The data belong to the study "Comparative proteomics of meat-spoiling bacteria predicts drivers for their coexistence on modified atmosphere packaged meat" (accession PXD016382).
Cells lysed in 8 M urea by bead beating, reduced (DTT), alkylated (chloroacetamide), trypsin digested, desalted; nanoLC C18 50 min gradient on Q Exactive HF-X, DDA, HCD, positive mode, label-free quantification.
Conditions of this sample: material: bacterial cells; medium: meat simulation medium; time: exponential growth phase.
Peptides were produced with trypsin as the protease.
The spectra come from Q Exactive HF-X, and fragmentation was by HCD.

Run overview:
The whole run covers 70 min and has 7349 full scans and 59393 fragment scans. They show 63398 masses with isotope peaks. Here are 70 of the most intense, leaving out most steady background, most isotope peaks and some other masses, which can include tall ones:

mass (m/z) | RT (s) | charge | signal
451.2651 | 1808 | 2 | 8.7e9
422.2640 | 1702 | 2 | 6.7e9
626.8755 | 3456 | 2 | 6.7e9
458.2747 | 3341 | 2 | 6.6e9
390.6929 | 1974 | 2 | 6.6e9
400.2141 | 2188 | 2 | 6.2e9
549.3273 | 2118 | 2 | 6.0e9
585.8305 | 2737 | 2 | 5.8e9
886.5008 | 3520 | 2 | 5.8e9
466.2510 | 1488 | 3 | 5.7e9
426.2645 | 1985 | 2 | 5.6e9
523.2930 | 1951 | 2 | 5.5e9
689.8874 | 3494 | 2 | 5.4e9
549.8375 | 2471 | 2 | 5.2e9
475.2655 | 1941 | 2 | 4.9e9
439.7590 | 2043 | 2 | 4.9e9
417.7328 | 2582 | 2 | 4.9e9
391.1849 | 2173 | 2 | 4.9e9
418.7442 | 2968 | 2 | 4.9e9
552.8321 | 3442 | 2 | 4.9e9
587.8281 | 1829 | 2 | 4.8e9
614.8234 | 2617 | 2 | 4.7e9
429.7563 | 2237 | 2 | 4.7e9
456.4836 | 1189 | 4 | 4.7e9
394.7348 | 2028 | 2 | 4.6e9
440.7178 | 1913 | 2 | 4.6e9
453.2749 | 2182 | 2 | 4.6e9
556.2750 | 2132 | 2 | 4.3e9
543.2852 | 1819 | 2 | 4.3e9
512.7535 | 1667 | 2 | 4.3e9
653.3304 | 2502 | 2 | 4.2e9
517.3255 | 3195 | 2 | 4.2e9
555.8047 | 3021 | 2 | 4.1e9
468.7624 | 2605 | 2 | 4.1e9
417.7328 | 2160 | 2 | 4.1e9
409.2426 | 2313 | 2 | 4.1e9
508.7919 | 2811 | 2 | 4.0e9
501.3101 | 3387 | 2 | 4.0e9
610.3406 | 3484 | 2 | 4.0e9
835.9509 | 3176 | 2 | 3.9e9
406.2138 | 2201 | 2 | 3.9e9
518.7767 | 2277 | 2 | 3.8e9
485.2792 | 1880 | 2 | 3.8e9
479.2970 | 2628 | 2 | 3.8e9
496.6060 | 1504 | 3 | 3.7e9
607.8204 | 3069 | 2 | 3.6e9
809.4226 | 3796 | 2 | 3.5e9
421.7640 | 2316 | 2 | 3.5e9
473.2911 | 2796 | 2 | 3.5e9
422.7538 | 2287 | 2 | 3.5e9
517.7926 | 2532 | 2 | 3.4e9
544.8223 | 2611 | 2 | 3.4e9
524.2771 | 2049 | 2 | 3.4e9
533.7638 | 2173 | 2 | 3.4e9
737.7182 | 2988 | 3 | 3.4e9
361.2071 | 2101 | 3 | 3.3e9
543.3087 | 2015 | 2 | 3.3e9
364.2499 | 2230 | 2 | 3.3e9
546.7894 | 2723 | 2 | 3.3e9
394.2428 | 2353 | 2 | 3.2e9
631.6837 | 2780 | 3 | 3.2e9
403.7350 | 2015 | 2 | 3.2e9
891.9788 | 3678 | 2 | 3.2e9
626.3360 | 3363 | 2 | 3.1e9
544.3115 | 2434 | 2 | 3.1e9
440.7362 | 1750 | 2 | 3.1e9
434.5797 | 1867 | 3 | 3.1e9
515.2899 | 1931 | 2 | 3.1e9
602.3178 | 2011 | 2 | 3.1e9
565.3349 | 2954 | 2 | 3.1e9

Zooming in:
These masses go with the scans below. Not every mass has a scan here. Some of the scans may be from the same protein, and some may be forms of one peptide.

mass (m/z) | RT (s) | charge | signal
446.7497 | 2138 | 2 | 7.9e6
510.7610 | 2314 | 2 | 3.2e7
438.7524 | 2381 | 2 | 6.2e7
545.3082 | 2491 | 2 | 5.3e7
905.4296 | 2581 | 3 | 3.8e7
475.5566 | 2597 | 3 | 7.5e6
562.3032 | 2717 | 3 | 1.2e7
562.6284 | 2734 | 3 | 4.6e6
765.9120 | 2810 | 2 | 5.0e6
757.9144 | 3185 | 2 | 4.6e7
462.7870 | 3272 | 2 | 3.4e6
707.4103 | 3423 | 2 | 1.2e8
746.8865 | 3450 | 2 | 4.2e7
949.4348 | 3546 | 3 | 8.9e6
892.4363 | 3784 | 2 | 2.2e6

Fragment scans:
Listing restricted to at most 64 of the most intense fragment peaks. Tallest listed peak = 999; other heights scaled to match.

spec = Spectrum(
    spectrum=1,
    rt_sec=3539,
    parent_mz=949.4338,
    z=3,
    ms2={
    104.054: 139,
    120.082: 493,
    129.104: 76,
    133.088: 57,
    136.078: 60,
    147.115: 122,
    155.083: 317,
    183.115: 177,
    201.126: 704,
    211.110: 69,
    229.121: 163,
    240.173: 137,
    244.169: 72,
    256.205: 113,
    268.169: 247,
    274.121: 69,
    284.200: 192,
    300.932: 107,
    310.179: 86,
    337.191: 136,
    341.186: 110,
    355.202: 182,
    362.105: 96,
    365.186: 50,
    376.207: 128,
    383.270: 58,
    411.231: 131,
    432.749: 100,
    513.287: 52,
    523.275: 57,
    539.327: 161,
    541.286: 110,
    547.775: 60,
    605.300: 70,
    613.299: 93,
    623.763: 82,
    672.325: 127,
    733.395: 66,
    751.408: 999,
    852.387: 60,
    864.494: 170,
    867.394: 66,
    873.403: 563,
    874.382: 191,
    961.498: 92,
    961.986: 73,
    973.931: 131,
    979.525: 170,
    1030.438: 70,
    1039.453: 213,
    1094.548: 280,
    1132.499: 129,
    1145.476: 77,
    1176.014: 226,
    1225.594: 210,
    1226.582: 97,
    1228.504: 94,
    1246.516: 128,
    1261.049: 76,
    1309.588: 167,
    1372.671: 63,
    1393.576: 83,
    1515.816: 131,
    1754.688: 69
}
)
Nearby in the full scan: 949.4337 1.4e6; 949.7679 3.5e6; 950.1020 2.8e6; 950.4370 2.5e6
Plausible peptides:
#1 EVPGLSWMNEDDTFMDDIPDKTYK (confidence 99%)
Explained peaks: 104.054 = imm M; 120.082 = imm F; 129.104 = y1-H2O; 136.078 = imm Y; 147.115 = y1; 155.083 = int. PG; 201.126 = a2; 211.110 = b2-H2O; 229.121 = b2; 268.169 = int. PGL; 274.121 = int. SW; 310.179 = y2; 341.186 = int. PDK; 355.202 = int. PGLS; 362.105 = int. MDD; 365.186 = b4-H2O; 376.207 = y6++; 411.231 = y3; 432.749 = y7++; 539.327 = y4; 541.286 = int. PGLSW; 547.775 = y9++; 605.300 = int. PDKTY; 613.299 = y10++; 672.325 = int. PGLSWM; 733.395 = y6-H2O; 751.408 = y6; 852.387 = y14++; 864.494 = y7; 973.931 = y16++; 979.525 = y8; 1030.438 = y17-H2O++; 1039.453 = y17++; 1094.548 = y9; 1132.499 = y18++; 1176.014 = y19++; 1225.594 = y10; 1309.588 = y22++; 1372.671 = y11

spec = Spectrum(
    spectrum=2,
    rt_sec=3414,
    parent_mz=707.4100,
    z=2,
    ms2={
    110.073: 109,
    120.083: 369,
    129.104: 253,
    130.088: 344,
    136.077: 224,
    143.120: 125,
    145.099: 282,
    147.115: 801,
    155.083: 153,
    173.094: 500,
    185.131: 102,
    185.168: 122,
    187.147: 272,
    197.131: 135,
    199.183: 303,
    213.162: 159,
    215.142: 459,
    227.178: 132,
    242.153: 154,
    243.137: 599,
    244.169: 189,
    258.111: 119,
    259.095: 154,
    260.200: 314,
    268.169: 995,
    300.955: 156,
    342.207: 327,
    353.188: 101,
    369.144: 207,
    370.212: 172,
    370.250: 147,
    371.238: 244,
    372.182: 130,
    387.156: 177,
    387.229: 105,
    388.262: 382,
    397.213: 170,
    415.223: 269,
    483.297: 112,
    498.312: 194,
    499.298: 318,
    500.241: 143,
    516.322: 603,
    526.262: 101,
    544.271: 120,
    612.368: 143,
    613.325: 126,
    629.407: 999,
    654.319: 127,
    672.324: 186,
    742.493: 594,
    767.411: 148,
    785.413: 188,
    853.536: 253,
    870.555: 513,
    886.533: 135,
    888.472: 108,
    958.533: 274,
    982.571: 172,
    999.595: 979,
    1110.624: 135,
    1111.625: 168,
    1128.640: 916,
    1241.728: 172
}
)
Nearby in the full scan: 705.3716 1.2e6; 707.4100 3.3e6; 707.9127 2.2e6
Plausible peptides:
#1 ATIEEQLLQQIK (confidence 50%)
#2 ATIEEQILQQIK (confidence 50%)
Leucine and isoleucine cannot be told apart here.
Explained peaks (best match): 129.104 = y1-H2O; 130.088 = y1-NH3; 145.099 = a2; 147.115 = y1; 155.083 = b2-H2O; 173.094 = b2; 187.147 = int. TI-CO; 197.131 = int. TI-H2O; 199.183 = int. LL-CO; 215.142 = int. TI; 227.178 = int. LL; 242.153 = int. QL; 243.137 = int. IE; 258.111 = int. EQ; 259.095 = int. EE; 260.200 = y2; 268.169 = b3-H2O; 369.144 = int. EEQ-H2O; 370.212 = int. LQQ; 370.250 = y3-H2O; 371.238 = y3-NH3; 372.182 = int. IEE; 387.156 = int. EEQ; 387.229 = a4; 388.262 = y3; 397.213 = b4-H2O; 415.223 = b4; 483.297 = int. QLLQ; 498.312 = y4-H2O; 499.298 = y4-NH3; 500.241 = int. IEEQ; 516.322 = y4; 526.262 = b5-H2O; 544.271 = b5; 629.407 = y5; 654.319 = b6-H2O; 672.324 = b6; 742.493 = y6; 767.411 = b7-H2O; 785.413 = b7; 853.536 = y7-NH3; 870.555 = y7; 982.571 = y8-NH3; 999.595 = y8; 1110.624 = y9-H2O; 1111.625 = y9-NH3; 1128.640 = y9; 1241.728 = y10

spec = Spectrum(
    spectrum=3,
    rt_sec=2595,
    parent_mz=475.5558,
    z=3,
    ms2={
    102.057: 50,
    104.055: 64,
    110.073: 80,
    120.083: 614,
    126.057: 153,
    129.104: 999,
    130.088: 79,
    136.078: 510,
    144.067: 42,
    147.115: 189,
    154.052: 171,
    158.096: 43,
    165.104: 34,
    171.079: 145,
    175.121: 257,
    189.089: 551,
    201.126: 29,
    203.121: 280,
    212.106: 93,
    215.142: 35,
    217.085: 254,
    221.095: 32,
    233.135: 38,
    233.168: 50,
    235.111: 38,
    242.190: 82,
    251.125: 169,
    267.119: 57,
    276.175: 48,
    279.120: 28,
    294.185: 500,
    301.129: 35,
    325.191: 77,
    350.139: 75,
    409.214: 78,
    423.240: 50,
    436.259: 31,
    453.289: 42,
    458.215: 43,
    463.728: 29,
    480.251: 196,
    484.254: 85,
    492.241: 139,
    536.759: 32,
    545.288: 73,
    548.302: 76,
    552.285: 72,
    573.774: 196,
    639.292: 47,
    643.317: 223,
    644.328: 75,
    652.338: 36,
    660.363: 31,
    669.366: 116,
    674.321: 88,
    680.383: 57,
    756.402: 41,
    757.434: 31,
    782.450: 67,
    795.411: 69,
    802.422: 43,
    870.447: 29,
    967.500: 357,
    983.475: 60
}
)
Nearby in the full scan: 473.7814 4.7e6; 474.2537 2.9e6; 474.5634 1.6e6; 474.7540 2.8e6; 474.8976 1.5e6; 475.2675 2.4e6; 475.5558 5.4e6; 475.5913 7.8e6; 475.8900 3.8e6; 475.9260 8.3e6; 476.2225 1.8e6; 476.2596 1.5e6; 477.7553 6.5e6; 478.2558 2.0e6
Plausible peptides:
#1 FMYGMDKETFR (confidence 99%)
Explained peaks: 102.057 = imm E; 104.055 = imm M; 120.083 = imm F; 136.078 = imm Y; 158.096 = y1-NH3; 175.121 = y1; 203.121 = y3-H2O++; 251.125 = a2; 279.120 = b2; 423.240 = y3; 463.728 = y7++; 492.241 = y8++; 552.285 = y4; 573.774 = y9++; 639.292 = y10++; 680.383 = y5; 795.411 = y6; 983.475 = y8
Probably mixed in: SEIKPNIYADFK, 3+, precursor 475.59. Ions: 147.115 = y1; 217.085 = b2; 294.185 = y2; 409.214 = y3; 480.251 = y4; 643.317 = y5; 669.366 = b6; 756.402 = y6; 782.450 = b7; 870.447 = y7; 967.500 = y8

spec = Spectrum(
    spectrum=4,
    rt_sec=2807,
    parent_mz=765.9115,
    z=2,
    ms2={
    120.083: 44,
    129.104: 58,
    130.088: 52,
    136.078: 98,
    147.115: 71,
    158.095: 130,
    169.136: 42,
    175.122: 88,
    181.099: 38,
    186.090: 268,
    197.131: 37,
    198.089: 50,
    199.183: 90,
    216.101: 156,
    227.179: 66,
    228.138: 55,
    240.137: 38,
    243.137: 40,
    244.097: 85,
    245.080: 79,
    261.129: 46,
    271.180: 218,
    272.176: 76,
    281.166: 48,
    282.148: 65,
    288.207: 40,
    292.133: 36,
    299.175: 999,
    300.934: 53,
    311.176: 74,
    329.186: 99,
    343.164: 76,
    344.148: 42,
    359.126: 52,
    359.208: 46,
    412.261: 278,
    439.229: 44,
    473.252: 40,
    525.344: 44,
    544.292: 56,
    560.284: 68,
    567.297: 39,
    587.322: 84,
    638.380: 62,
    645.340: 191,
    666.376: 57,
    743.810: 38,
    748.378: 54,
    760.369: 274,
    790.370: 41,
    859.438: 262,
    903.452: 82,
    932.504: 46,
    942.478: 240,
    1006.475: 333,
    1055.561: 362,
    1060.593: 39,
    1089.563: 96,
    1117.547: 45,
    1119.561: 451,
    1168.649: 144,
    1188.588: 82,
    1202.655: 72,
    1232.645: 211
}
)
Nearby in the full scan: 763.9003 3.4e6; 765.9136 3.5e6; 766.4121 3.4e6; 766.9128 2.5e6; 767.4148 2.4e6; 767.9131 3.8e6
Plausible peptides:
#1 NALIIM[Oxidation]VDTANSPR (confidence 99%)
Explained peaks: 158.095 = a2; 175.122 = y1; 186.090 = b2; 199.183 = int. LI-CO; 227.179 = int. LI; 261.129 = int. IM[Oxidation]; 271.180 = a3; 272.176 = y2; 281.166 = b3-H2O; 282.148 = b3-NH3; 299.175 = b3; 359.208 = y3; 412.261 = b4; 473.252 = y4; 525.344 = b5; 544.292 = y5; 560.284 = y10++; 645.340 = y6; 760.369 = y7; 859.438 = y8; 942.478 = y9-CH4SO; 1006.475 = y9; 1055.561 = y10-CH4SO; 1119.561 = y10; 1168.649 = y11-CH4SO; 1232.645 = y11

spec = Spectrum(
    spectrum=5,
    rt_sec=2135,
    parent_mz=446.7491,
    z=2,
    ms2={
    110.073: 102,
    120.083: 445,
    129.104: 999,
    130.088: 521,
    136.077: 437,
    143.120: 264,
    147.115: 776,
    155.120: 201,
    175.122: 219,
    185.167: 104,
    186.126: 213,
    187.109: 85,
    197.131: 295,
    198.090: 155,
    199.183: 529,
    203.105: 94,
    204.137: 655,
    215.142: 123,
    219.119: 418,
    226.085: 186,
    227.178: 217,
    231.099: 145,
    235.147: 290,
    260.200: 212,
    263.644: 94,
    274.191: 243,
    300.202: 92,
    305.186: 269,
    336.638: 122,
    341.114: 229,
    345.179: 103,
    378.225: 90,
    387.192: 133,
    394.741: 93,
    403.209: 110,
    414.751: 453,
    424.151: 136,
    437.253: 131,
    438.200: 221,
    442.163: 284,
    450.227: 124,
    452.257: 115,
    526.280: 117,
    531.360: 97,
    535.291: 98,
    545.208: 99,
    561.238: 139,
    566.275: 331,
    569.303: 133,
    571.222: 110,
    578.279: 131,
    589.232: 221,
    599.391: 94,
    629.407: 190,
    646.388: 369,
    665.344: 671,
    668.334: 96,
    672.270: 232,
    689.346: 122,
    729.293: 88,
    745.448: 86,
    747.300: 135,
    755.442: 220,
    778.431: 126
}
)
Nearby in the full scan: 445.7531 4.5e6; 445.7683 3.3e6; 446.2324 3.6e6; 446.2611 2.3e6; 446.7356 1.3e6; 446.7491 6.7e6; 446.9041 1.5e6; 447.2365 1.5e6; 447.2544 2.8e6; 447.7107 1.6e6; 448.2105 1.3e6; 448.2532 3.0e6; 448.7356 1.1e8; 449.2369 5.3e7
Plausible peptides:
#1 M[Oxidation]VDSALIK (confidence 99%)
Explained peaks: 129.104 = y1-H2O; 130.088 = y1-NH3; 147.115 = y1; 219.119 = a2; 260.200 = y2; 414.751 = precursor-CH4SO++; 531.360 = y5; 569.303 = b6-CH4SO; 646.388 = y6; 745.448 = y7
Probably mixed in: LLVYNNR, 2+, precursor 446.26. Ions: 175.122 = y1; 227.178 = b2; 403.209 = y3; 566.275 = y4; 665.344 = y5; 778.431 = y6

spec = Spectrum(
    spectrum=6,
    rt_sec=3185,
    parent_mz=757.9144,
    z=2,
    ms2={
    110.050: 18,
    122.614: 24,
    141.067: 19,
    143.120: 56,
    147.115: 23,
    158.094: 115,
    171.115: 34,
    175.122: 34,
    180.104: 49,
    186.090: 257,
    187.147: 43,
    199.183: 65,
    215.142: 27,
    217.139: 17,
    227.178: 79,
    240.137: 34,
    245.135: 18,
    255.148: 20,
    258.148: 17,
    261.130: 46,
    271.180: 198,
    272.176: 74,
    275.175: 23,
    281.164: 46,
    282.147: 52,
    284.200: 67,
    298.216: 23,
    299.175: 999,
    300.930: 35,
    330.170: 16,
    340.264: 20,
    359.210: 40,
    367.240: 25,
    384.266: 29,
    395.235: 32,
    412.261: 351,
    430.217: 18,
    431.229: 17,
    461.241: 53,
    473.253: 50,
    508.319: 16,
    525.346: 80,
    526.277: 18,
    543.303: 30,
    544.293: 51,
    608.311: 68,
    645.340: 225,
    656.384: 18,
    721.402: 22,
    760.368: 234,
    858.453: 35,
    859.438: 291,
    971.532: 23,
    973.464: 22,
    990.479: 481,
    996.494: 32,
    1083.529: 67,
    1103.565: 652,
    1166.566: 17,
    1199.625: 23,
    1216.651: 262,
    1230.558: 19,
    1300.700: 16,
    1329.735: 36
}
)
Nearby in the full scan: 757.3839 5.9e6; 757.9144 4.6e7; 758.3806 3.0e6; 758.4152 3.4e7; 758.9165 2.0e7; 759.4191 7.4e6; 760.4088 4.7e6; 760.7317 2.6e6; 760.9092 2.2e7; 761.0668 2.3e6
Compared with scan 4, the neutral mass is about 15.99 Da lighter. Recurring here: scan 4's y1, y2, y3, y4, y5, y6, y7 and y8. Moved by the same mass: scan 4's y9 to 990.479, y10 to 1103.565, y11 to 1216.651.
Plausible peptides:
#1 NALIIMVDTANSPR (confidence 99%)
Explained peaks: 158.094 = a2; 175.122 = y1; 186.090 = b2; 199.183 = int. LI-CO; 217.139 = int. IM-CO; 227.178 = int. LI; 245.135 = int. IM; 255.148 = y2-NH3; 271.180 = a3; 272.176 = y2; 281.164 = b3-H2O; 282.147 = b3-NH3; 298.216 = int. ALI; 299.175 = b3; 340.264 = int. LII; 359.210 = y3; 384.266 = a4; 395.235 = b4-NH3; 412.261 = b4; 473.253 = y4; 508.319 = b5-NH3; 525.346 = b5; 526.277 = y5-H2O; 544.293 = y5; 645.340 = y6; 656.384 = b6; 760.368 = y7; 859.438 = y8; 971.532 = b9; 990.479 = y9; 1103.565 = y10; 1199.625 = y11-NH3; 1216.651 = y11; 1329.735 = y12
Probably mixed in: GILM[Oxidation]SGSMIFGEQK, 2+, precursor 757.38. Ions: 147.115 = y1; 171.115 = b2; 275.175 = y2; 284.200 = b3; 461.241 = y4; 608.311 = y5; 721.402 = y6; 996.494 = y9; 1083.529 = y10; 1230.558 = y11

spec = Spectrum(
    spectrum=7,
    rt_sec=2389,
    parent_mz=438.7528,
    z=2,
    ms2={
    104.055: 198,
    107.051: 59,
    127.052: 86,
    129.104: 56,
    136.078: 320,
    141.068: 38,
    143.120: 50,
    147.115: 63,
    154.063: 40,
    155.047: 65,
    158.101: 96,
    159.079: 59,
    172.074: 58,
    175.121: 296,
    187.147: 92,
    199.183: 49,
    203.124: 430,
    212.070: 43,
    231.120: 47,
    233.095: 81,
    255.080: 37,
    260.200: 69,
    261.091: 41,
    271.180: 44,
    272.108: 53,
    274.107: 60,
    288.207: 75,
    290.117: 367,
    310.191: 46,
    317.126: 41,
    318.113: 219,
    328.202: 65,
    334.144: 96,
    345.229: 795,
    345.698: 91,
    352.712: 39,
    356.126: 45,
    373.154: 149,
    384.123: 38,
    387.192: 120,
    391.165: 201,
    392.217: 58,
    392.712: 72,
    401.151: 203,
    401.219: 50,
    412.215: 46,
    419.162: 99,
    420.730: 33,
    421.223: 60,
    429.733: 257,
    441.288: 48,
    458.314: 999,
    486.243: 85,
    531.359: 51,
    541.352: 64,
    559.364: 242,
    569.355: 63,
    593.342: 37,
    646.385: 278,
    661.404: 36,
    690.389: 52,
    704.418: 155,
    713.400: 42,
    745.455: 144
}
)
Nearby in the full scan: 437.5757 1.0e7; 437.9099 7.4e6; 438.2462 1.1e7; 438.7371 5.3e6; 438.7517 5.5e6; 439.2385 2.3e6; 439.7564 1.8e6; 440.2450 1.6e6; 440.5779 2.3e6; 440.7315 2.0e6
Against scan 5, this peptide measures about 15.99 Da lighter. The peaks in common include scan 5's y1, y2, y5, y6 and y7.
Plausible peptides:
#1 MVDSALIK (confidence 98%)
Explained peaks: 104.055 = imm M; 129.104 = y1-H2O; 147.115 = y1; 203.124 = a2; 231.120 = b2; 260.200 = y2; 531.359 = y5; 646.385 = y6; 745.455 = y7

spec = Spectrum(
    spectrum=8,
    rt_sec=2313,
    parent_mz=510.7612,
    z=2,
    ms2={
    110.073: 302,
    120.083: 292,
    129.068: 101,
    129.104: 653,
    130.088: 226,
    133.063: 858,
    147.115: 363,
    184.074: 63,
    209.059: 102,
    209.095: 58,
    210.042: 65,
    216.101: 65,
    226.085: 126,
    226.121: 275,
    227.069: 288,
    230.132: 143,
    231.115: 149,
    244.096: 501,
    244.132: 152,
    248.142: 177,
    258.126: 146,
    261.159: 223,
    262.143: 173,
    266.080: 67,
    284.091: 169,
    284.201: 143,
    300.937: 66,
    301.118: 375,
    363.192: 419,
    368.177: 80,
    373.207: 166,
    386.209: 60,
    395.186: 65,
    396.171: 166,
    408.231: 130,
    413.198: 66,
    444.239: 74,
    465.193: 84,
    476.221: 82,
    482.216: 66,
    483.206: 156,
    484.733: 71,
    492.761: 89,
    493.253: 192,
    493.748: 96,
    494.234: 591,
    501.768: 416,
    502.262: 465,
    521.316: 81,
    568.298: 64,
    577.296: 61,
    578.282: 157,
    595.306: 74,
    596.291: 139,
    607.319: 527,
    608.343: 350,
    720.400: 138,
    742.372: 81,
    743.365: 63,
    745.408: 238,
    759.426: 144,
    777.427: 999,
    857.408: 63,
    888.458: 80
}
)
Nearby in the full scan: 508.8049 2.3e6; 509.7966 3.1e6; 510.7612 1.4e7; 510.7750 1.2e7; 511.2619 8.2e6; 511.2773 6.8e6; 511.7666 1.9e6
Plausible peptides:
#1 DQGLIMTDK (confidence 99%)
Explained peaks: 129.104 = y1-H2O; 130.088 = y1-NH3; 147.115 = y1; 216.101 = a2; 226.085 = b2-H2O; 227.069 = b2-NH3; 244.096 = b2; 244.132 = y2-H2O; 262.143 = y2; 284.091 = b3-NH3; 284.201 = int. GLI; 301.118 = b3; 363.192 = y3; 444.239 = y8-H2O++; 476.221 = y4-H2O; 494.234 = y4; 607.319 = y5; 720.400 = y6; 777.427 = y7; 888.458 = y8-NH3
Probably mixed in: QFHSLFNK, 2+, precursor 510.77. Ions: 261.159 = y2; 408.231 = y3; 413.198 = b3; 521.316 = y4; 608.343 = y5; 745.408 = y6

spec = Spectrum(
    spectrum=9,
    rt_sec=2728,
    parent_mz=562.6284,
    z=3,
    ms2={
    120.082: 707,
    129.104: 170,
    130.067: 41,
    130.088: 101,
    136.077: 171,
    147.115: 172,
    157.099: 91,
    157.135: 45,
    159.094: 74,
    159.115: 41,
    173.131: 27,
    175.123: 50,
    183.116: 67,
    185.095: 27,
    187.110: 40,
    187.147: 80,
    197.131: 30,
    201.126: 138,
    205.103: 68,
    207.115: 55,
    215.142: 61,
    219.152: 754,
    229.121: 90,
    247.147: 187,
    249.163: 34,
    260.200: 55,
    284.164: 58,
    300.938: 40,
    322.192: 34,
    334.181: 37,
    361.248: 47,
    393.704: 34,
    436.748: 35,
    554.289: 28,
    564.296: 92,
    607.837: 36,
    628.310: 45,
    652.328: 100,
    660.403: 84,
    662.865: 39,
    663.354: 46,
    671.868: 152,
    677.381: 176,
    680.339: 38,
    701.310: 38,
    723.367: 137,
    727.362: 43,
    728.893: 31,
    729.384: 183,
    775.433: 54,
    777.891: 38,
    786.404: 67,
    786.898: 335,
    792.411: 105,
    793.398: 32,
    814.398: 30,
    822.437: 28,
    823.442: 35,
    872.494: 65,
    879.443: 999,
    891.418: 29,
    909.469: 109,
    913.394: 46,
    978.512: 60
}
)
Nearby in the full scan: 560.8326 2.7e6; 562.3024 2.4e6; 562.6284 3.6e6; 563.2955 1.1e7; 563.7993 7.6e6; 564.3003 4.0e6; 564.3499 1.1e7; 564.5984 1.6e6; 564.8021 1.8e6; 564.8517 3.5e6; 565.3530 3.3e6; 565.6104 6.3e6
Plausible peptides:
#1 IDDQRWPN[Deamidated]GLETIK (confidence 99%)
Explained peaks: 129.104 = y1-H2O; 130.088 = y1-NH3; 147.115 = y1; 159.094 = imm W; 201.126 = a2; 229.121 = b2; 260.200 = y2; 322.192 = y6-NH3++; 361.248 = y3; 436.748 = y8++; 607.837 = y10++; 628.310 = b5; 660.403 = y6; 662.865 = y11-H2O++; 663.354 = y11-NH3++; 671.868 = y11++; 729.384 = y12++; 775.433 = y7; 777.891 = y13-H2O++; 786.404 = a6; 786.898 = y13++; 814.398 = b6; 872.494 = y8

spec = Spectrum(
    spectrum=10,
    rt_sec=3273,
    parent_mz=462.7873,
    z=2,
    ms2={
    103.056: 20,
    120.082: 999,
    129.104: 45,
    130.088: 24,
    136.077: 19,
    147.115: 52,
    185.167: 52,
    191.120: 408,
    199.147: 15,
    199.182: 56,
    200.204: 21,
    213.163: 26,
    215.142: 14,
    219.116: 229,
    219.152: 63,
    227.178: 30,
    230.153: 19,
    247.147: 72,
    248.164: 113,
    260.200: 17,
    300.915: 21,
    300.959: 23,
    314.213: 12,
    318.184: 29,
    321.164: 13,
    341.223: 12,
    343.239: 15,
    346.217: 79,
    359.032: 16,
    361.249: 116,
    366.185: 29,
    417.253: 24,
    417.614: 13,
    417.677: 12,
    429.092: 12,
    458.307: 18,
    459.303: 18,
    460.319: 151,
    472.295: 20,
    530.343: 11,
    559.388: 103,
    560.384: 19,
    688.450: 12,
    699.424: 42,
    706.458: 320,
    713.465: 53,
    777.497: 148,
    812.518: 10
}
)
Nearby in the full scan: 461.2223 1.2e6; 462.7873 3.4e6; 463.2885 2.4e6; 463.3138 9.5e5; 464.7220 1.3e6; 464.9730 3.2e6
Plausible peptides:
#1 FAFVVLTK (confidence 99%)
Explained peaks: 120.082 = imm F; 129.104 = y1-H2O; 130.088 = y1-NH3; 147.115 = y1; 185.167 = int. VL-CO; 191.120 = a2; 199.147 = int. VV; 213.163 = int. VL; 215.142 = int. LT; 219.116 = b2; 219.152 = int. FV-CO; 230.153 = y2-H2O; 247.147 = int. FV; 248.164 = y2; 314.213 = int. VLT; 318.184 = int. AFV; 343.239 = y3-H2O; 346.217 = int. FVV; 361.249 = y3; 366.185 = b3; 417.253 = int. AFVV; 459.303 = int. FVVL; 460.319 = y4; 559.388 = y5; 688.450 = y6-H2O; 706.458 = y6; 777.497 = y7

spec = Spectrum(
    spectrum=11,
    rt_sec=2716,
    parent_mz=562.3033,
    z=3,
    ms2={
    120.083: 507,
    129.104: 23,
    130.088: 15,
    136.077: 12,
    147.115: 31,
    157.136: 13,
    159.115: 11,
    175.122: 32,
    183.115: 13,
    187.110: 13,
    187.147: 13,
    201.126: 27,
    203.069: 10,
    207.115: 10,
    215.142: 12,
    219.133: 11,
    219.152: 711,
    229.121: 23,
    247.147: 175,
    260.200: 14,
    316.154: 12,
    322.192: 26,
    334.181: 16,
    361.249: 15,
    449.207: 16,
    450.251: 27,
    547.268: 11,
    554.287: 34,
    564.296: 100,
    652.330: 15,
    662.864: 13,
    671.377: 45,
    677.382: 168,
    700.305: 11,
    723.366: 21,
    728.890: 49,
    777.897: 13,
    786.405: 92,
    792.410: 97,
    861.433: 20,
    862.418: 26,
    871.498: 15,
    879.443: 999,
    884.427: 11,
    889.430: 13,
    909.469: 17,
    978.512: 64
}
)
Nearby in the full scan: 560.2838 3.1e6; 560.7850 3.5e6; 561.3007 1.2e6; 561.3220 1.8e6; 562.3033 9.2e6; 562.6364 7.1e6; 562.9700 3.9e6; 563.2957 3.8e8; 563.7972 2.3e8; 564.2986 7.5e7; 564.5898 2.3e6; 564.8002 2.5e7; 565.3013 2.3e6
Compared with scan 9, this peptide measures about 0.98 Da lighter. Shared peaks include that scan's b2, y1, y2 and y3. Moved by the same mass, divided by the ion's charge: scan 9's y8 to 871.498, y11++ to 671.377, y12++ to 728.890, y13++ to 786.405.
Plausible peptides:
#1 IDDQRWPNGLETIK (confidence 90%)
Explained peaks: 129.104 = y1-H2O; 130.088 = y1-NH3; 147.115 = y1; 201.126 = a2; 229.121 = b2; 260.200 = y2; 316.154 = a3; 322.192 = y6-NH3++; 361.249 = y3; 662.864 = y11-NH3++; 671.377 = y11++; 728.890 = y12++; 777.897 = y13-NH3++; 786.405 = y13++; 871.498 = y8
Probably mixed in: FVSDLNQFR, 2+, precursor 563.30. Ions: 175.122 = y1; 247.147 = b2; 334.181 = b3; 449.207 = b4; 450.251 = y3; 564.296 = y4; 677.382 = y5; 792.410 = y6; 879.443 = y7; 978.512 = y8

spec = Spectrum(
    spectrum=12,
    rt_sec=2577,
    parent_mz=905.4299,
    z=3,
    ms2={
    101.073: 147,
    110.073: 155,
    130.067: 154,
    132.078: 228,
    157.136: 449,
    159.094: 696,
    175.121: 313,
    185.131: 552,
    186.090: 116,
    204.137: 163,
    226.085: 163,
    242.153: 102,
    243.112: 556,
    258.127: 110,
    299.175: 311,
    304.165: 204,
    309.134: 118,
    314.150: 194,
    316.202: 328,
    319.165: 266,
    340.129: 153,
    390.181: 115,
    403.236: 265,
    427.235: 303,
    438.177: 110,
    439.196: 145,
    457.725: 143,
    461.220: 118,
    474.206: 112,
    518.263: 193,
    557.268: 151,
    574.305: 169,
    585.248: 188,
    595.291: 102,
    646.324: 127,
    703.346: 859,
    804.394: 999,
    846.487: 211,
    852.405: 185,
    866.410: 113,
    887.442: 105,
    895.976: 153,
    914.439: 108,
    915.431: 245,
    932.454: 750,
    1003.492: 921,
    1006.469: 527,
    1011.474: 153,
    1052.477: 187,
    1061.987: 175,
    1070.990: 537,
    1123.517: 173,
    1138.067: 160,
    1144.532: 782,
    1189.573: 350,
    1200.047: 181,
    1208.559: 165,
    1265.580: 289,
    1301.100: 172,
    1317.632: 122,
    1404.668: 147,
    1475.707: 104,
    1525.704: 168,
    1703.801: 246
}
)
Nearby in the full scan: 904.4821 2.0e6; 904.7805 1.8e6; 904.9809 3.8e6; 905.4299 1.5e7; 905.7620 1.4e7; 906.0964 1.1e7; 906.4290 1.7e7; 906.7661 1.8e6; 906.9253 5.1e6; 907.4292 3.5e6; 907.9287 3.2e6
Plausible peptides:
#1 IANQFEGGGHPMASGAWAQTGQDVER (confidence 99%)
Explained peaks: 101.073 = imm Q; 110.073 = imm H; 157.136 = a2; 159.094 = imm W; 175.121 = y1; 185.131 = b2; 186.090 = int. AN; 243.112 = int. NQ; 258.127 = int. AW; 299.175 = b3; 304.165 = y2; 309.134 = int. GGGH; 314.150 = int. ANQ; 390.181 = int. NQF; 403.236 = y3; 427.235 = b4; 457.725 = y8-H2O++; 461.220 = int. ANQF; 518.263 = y4; 574.305 = b5; 595.291 = y10++; 646.324 = y5; 703.346 = b6; 804.394 = y7; 852.405 = y16++; 914.439 = y8-H2O; 915.431 = y8-NH3; 932.454 = y8; 1003.492 = y9; 1006.469 = b20++; 1011.474 = b10; 1061.987 = y21-H2O++; 1070.990 = y21++; 1144.532 = y22++; 1189.573 = y10; 1200.047 = y23-NH3++; 1208.559 = y23++; 1265.580 = y24++; 1301.100 = y25++; 1317.632 = y12; 1404.668 = y13; 1475.707 = y14; 1525.704 = b16; 1703.801 = y16

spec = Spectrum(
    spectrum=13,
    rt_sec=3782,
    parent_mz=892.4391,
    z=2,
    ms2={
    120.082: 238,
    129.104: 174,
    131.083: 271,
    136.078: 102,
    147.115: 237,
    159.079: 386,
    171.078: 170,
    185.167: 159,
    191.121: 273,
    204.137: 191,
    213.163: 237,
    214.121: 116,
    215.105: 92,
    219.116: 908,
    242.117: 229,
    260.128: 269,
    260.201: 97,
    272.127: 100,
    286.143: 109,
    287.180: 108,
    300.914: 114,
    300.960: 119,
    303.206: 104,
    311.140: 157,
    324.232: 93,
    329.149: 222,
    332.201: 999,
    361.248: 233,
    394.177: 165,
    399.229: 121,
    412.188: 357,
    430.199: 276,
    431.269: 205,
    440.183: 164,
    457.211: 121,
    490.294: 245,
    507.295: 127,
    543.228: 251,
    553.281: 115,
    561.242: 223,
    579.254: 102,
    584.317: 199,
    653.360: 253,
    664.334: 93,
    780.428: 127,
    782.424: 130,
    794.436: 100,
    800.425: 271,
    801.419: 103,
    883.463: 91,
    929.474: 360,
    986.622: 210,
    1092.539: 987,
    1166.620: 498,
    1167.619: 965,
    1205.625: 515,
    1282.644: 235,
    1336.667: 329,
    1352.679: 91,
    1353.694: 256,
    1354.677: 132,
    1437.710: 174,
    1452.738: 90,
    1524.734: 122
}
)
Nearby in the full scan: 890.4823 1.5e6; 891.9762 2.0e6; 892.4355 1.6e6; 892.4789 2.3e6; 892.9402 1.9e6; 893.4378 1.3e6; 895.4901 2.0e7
Plausible peptides:
#1 SATSTMIYEFYETLK (confidence 99%)
Explained peaks: 120.082 = imm F; 129.104 = y1-H2O; 131.083 = a2; 136.078 = imm Y; 147.115 = y1; 159.079 = b2; 242.117 = b3-H2O; 260.128 = b3; 260.201 = y2; 311.140 = int. FY; 329.149 = b4-H2O; 361.248 = y3; 430.199 = b5-H2O; 490.294 = y4; 561.242 = b6-H2O; 579.254 = b6; 653.360 = y5; 782.424 = y6-H2O; 800.425 = y6; 929.474 = y7; 1092.539 = y8; 1205.625 = y9; 1336.667 = y10; 1437.710 = y11; 1524.734 = y12

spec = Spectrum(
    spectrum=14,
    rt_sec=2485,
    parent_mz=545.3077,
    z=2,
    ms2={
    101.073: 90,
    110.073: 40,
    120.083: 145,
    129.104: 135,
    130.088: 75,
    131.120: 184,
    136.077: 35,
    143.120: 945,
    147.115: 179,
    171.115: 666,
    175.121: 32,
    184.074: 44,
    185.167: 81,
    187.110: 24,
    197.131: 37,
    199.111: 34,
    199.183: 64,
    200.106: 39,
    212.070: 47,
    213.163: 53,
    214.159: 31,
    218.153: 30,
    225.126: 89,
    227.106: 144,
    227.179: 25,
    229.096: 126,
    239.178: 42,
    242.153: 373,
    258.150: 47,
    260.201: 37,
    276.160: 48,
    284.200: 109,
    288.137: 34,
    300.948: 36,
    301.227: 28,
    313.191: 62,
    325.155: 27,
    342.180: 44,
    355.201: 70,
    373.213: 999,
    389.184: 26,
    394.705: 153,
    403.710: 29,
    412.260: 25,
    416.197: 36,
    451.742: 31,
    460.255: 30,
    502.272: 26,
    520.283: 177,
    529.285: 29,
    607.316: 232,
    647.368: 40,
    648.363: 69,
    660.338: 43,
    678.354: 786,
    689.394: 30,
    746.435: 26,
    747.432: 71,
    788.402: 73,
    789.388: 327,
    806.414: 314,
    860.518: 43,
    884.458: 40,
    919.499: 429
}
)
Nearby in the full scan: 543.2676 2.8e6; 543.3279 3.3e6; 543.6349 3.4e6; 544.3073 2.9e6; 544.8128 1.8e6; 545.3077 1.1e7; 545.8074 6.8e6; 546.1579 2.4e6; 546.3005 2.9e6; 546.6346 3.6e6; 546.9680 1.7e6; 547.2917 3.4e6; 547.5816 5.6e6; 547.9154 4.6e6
Plausible peptides:
#1 AVLQASFPEK (confidence 99%)
Explained peaks: 101.073 = imm Q; 120.083 = imm F; 129.104 = y1-H2O; 130.088 = y1-NH3; 143.120 = a2; 147.115 = y1; 171.115 = b2; 185.167 = int. VL-CO; 199.111 = int. PE-CO; 200.106 = int. QA; 213.163 = int. VL; 214.159 = int. LQ-CO; 227.106 = int. PE; 242.153 = int. LQ; 258.150 = y2-H2O; 276.160 = y2; 284.200 = b3; 313.191 = int. LQA; 355.201 = y3-H2O; 373.213 = y3; 394.705 = y7-H2O++; 403.710 = y7++; 412.260 = b4; 451.742 = y8-NH3++; 460.255 = y8++; 502.272 = y4-H2O; 520.283 = y4; 607.316 = y5; 660.338 = y6-H2O; 678.354 = y6; 788.402 = y7-H2O; 789.388 = y7-NH3; 806.414 = y7; 919.499 = y8

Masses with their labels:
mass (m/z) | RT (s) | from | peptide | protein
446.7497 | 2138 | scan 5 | M[Oxidation]VDSALIK | Bifunctional oligoribonuclease/PAP phosphatase NrnA (A0AB35FY30)
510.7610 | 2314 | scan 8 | DQGLIMTDK | Bifunctional oligoribonuclease/PAP phosphatase NrnA (A0AB35FY30)
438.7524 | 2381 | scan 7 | MVDSALIK | Bifunctional oligoribonuclease/PAP phosphatase NrnA (A0AB35FY30)
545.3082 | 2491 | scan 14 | AVLQASFPEK | Bifunctional oligoribonuclease/PAP phosphatase NrnA (A0AB35FY30)
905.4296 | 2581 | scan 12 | IANQFEGGGHPMASGAWAQTGQDVER | Bifunctional oligoribonuclease/PAP phosphatase NrnA (A0AB35FY30)
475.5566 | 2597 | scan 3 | FMYGMDKETFR | Bifunctional oligoribonuclease/PAP phosphatase NrnA (A0AB35FY30)
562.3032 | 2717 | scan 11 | IDDQRWPNGLETIK | Bifunctional oligoribonuclease/PAP phosphatase NrnA (A0AB35FY30)
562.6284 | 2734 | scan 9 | IDDQRWPN[Deamidated]GLETIK | Bifunctional oligoribonuclease/PAP phosphatase NrnA (A0AB35FY30)
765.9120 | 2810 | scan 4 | NALIIM[Oxidation]VDTANSPR | Bifunctional oligoribonuclease/PAP phosphatase NrnA (A0AB35FY30)
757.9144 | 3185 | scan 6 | NALIIMVDTANSPR | Bifunctional oligoribonuclease/PAP phosphatase NrnA (A0AB35FY30)
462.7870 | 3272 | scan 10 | FAFVVLTK | Bifunctional oligoribonuclease/PAP phosphatase NrnA (A0AB35FY30)
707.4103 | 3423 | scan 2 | ATIEEQLLQQIK (I or L uncertain) | Bifunctional oligoribonuclease/PAP phosphatase NrnA (A0AB35FY30)
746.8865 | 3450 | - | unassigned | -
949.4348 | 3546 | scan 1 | EVPGLSWMNEDDTFMDDIPDKTYK | Bifunctional oligoribonuclease/PAP phosphatase NrnA (A0AB35FY30)
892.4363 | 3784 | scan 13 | SATSTMIYEFYETLK | Bifunctional oligoribonuclease/PAP phosphatase NrnA (A0AB35FY30)

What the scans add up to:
- Scans 1, 2, 3, 4, 5, 6, 7, 8, 9, 10, 11, 12, 13 and 14: 11 peptides of Bifunctional oligoribonuclease/PAP phosphatase NrnA (KII88_03330, A0AB35FY30). These scans cover residues 2-13, 39-48, 56-107, 128-151, 167-177, 221-228, 282-307 and 311-318 of its 338 residues.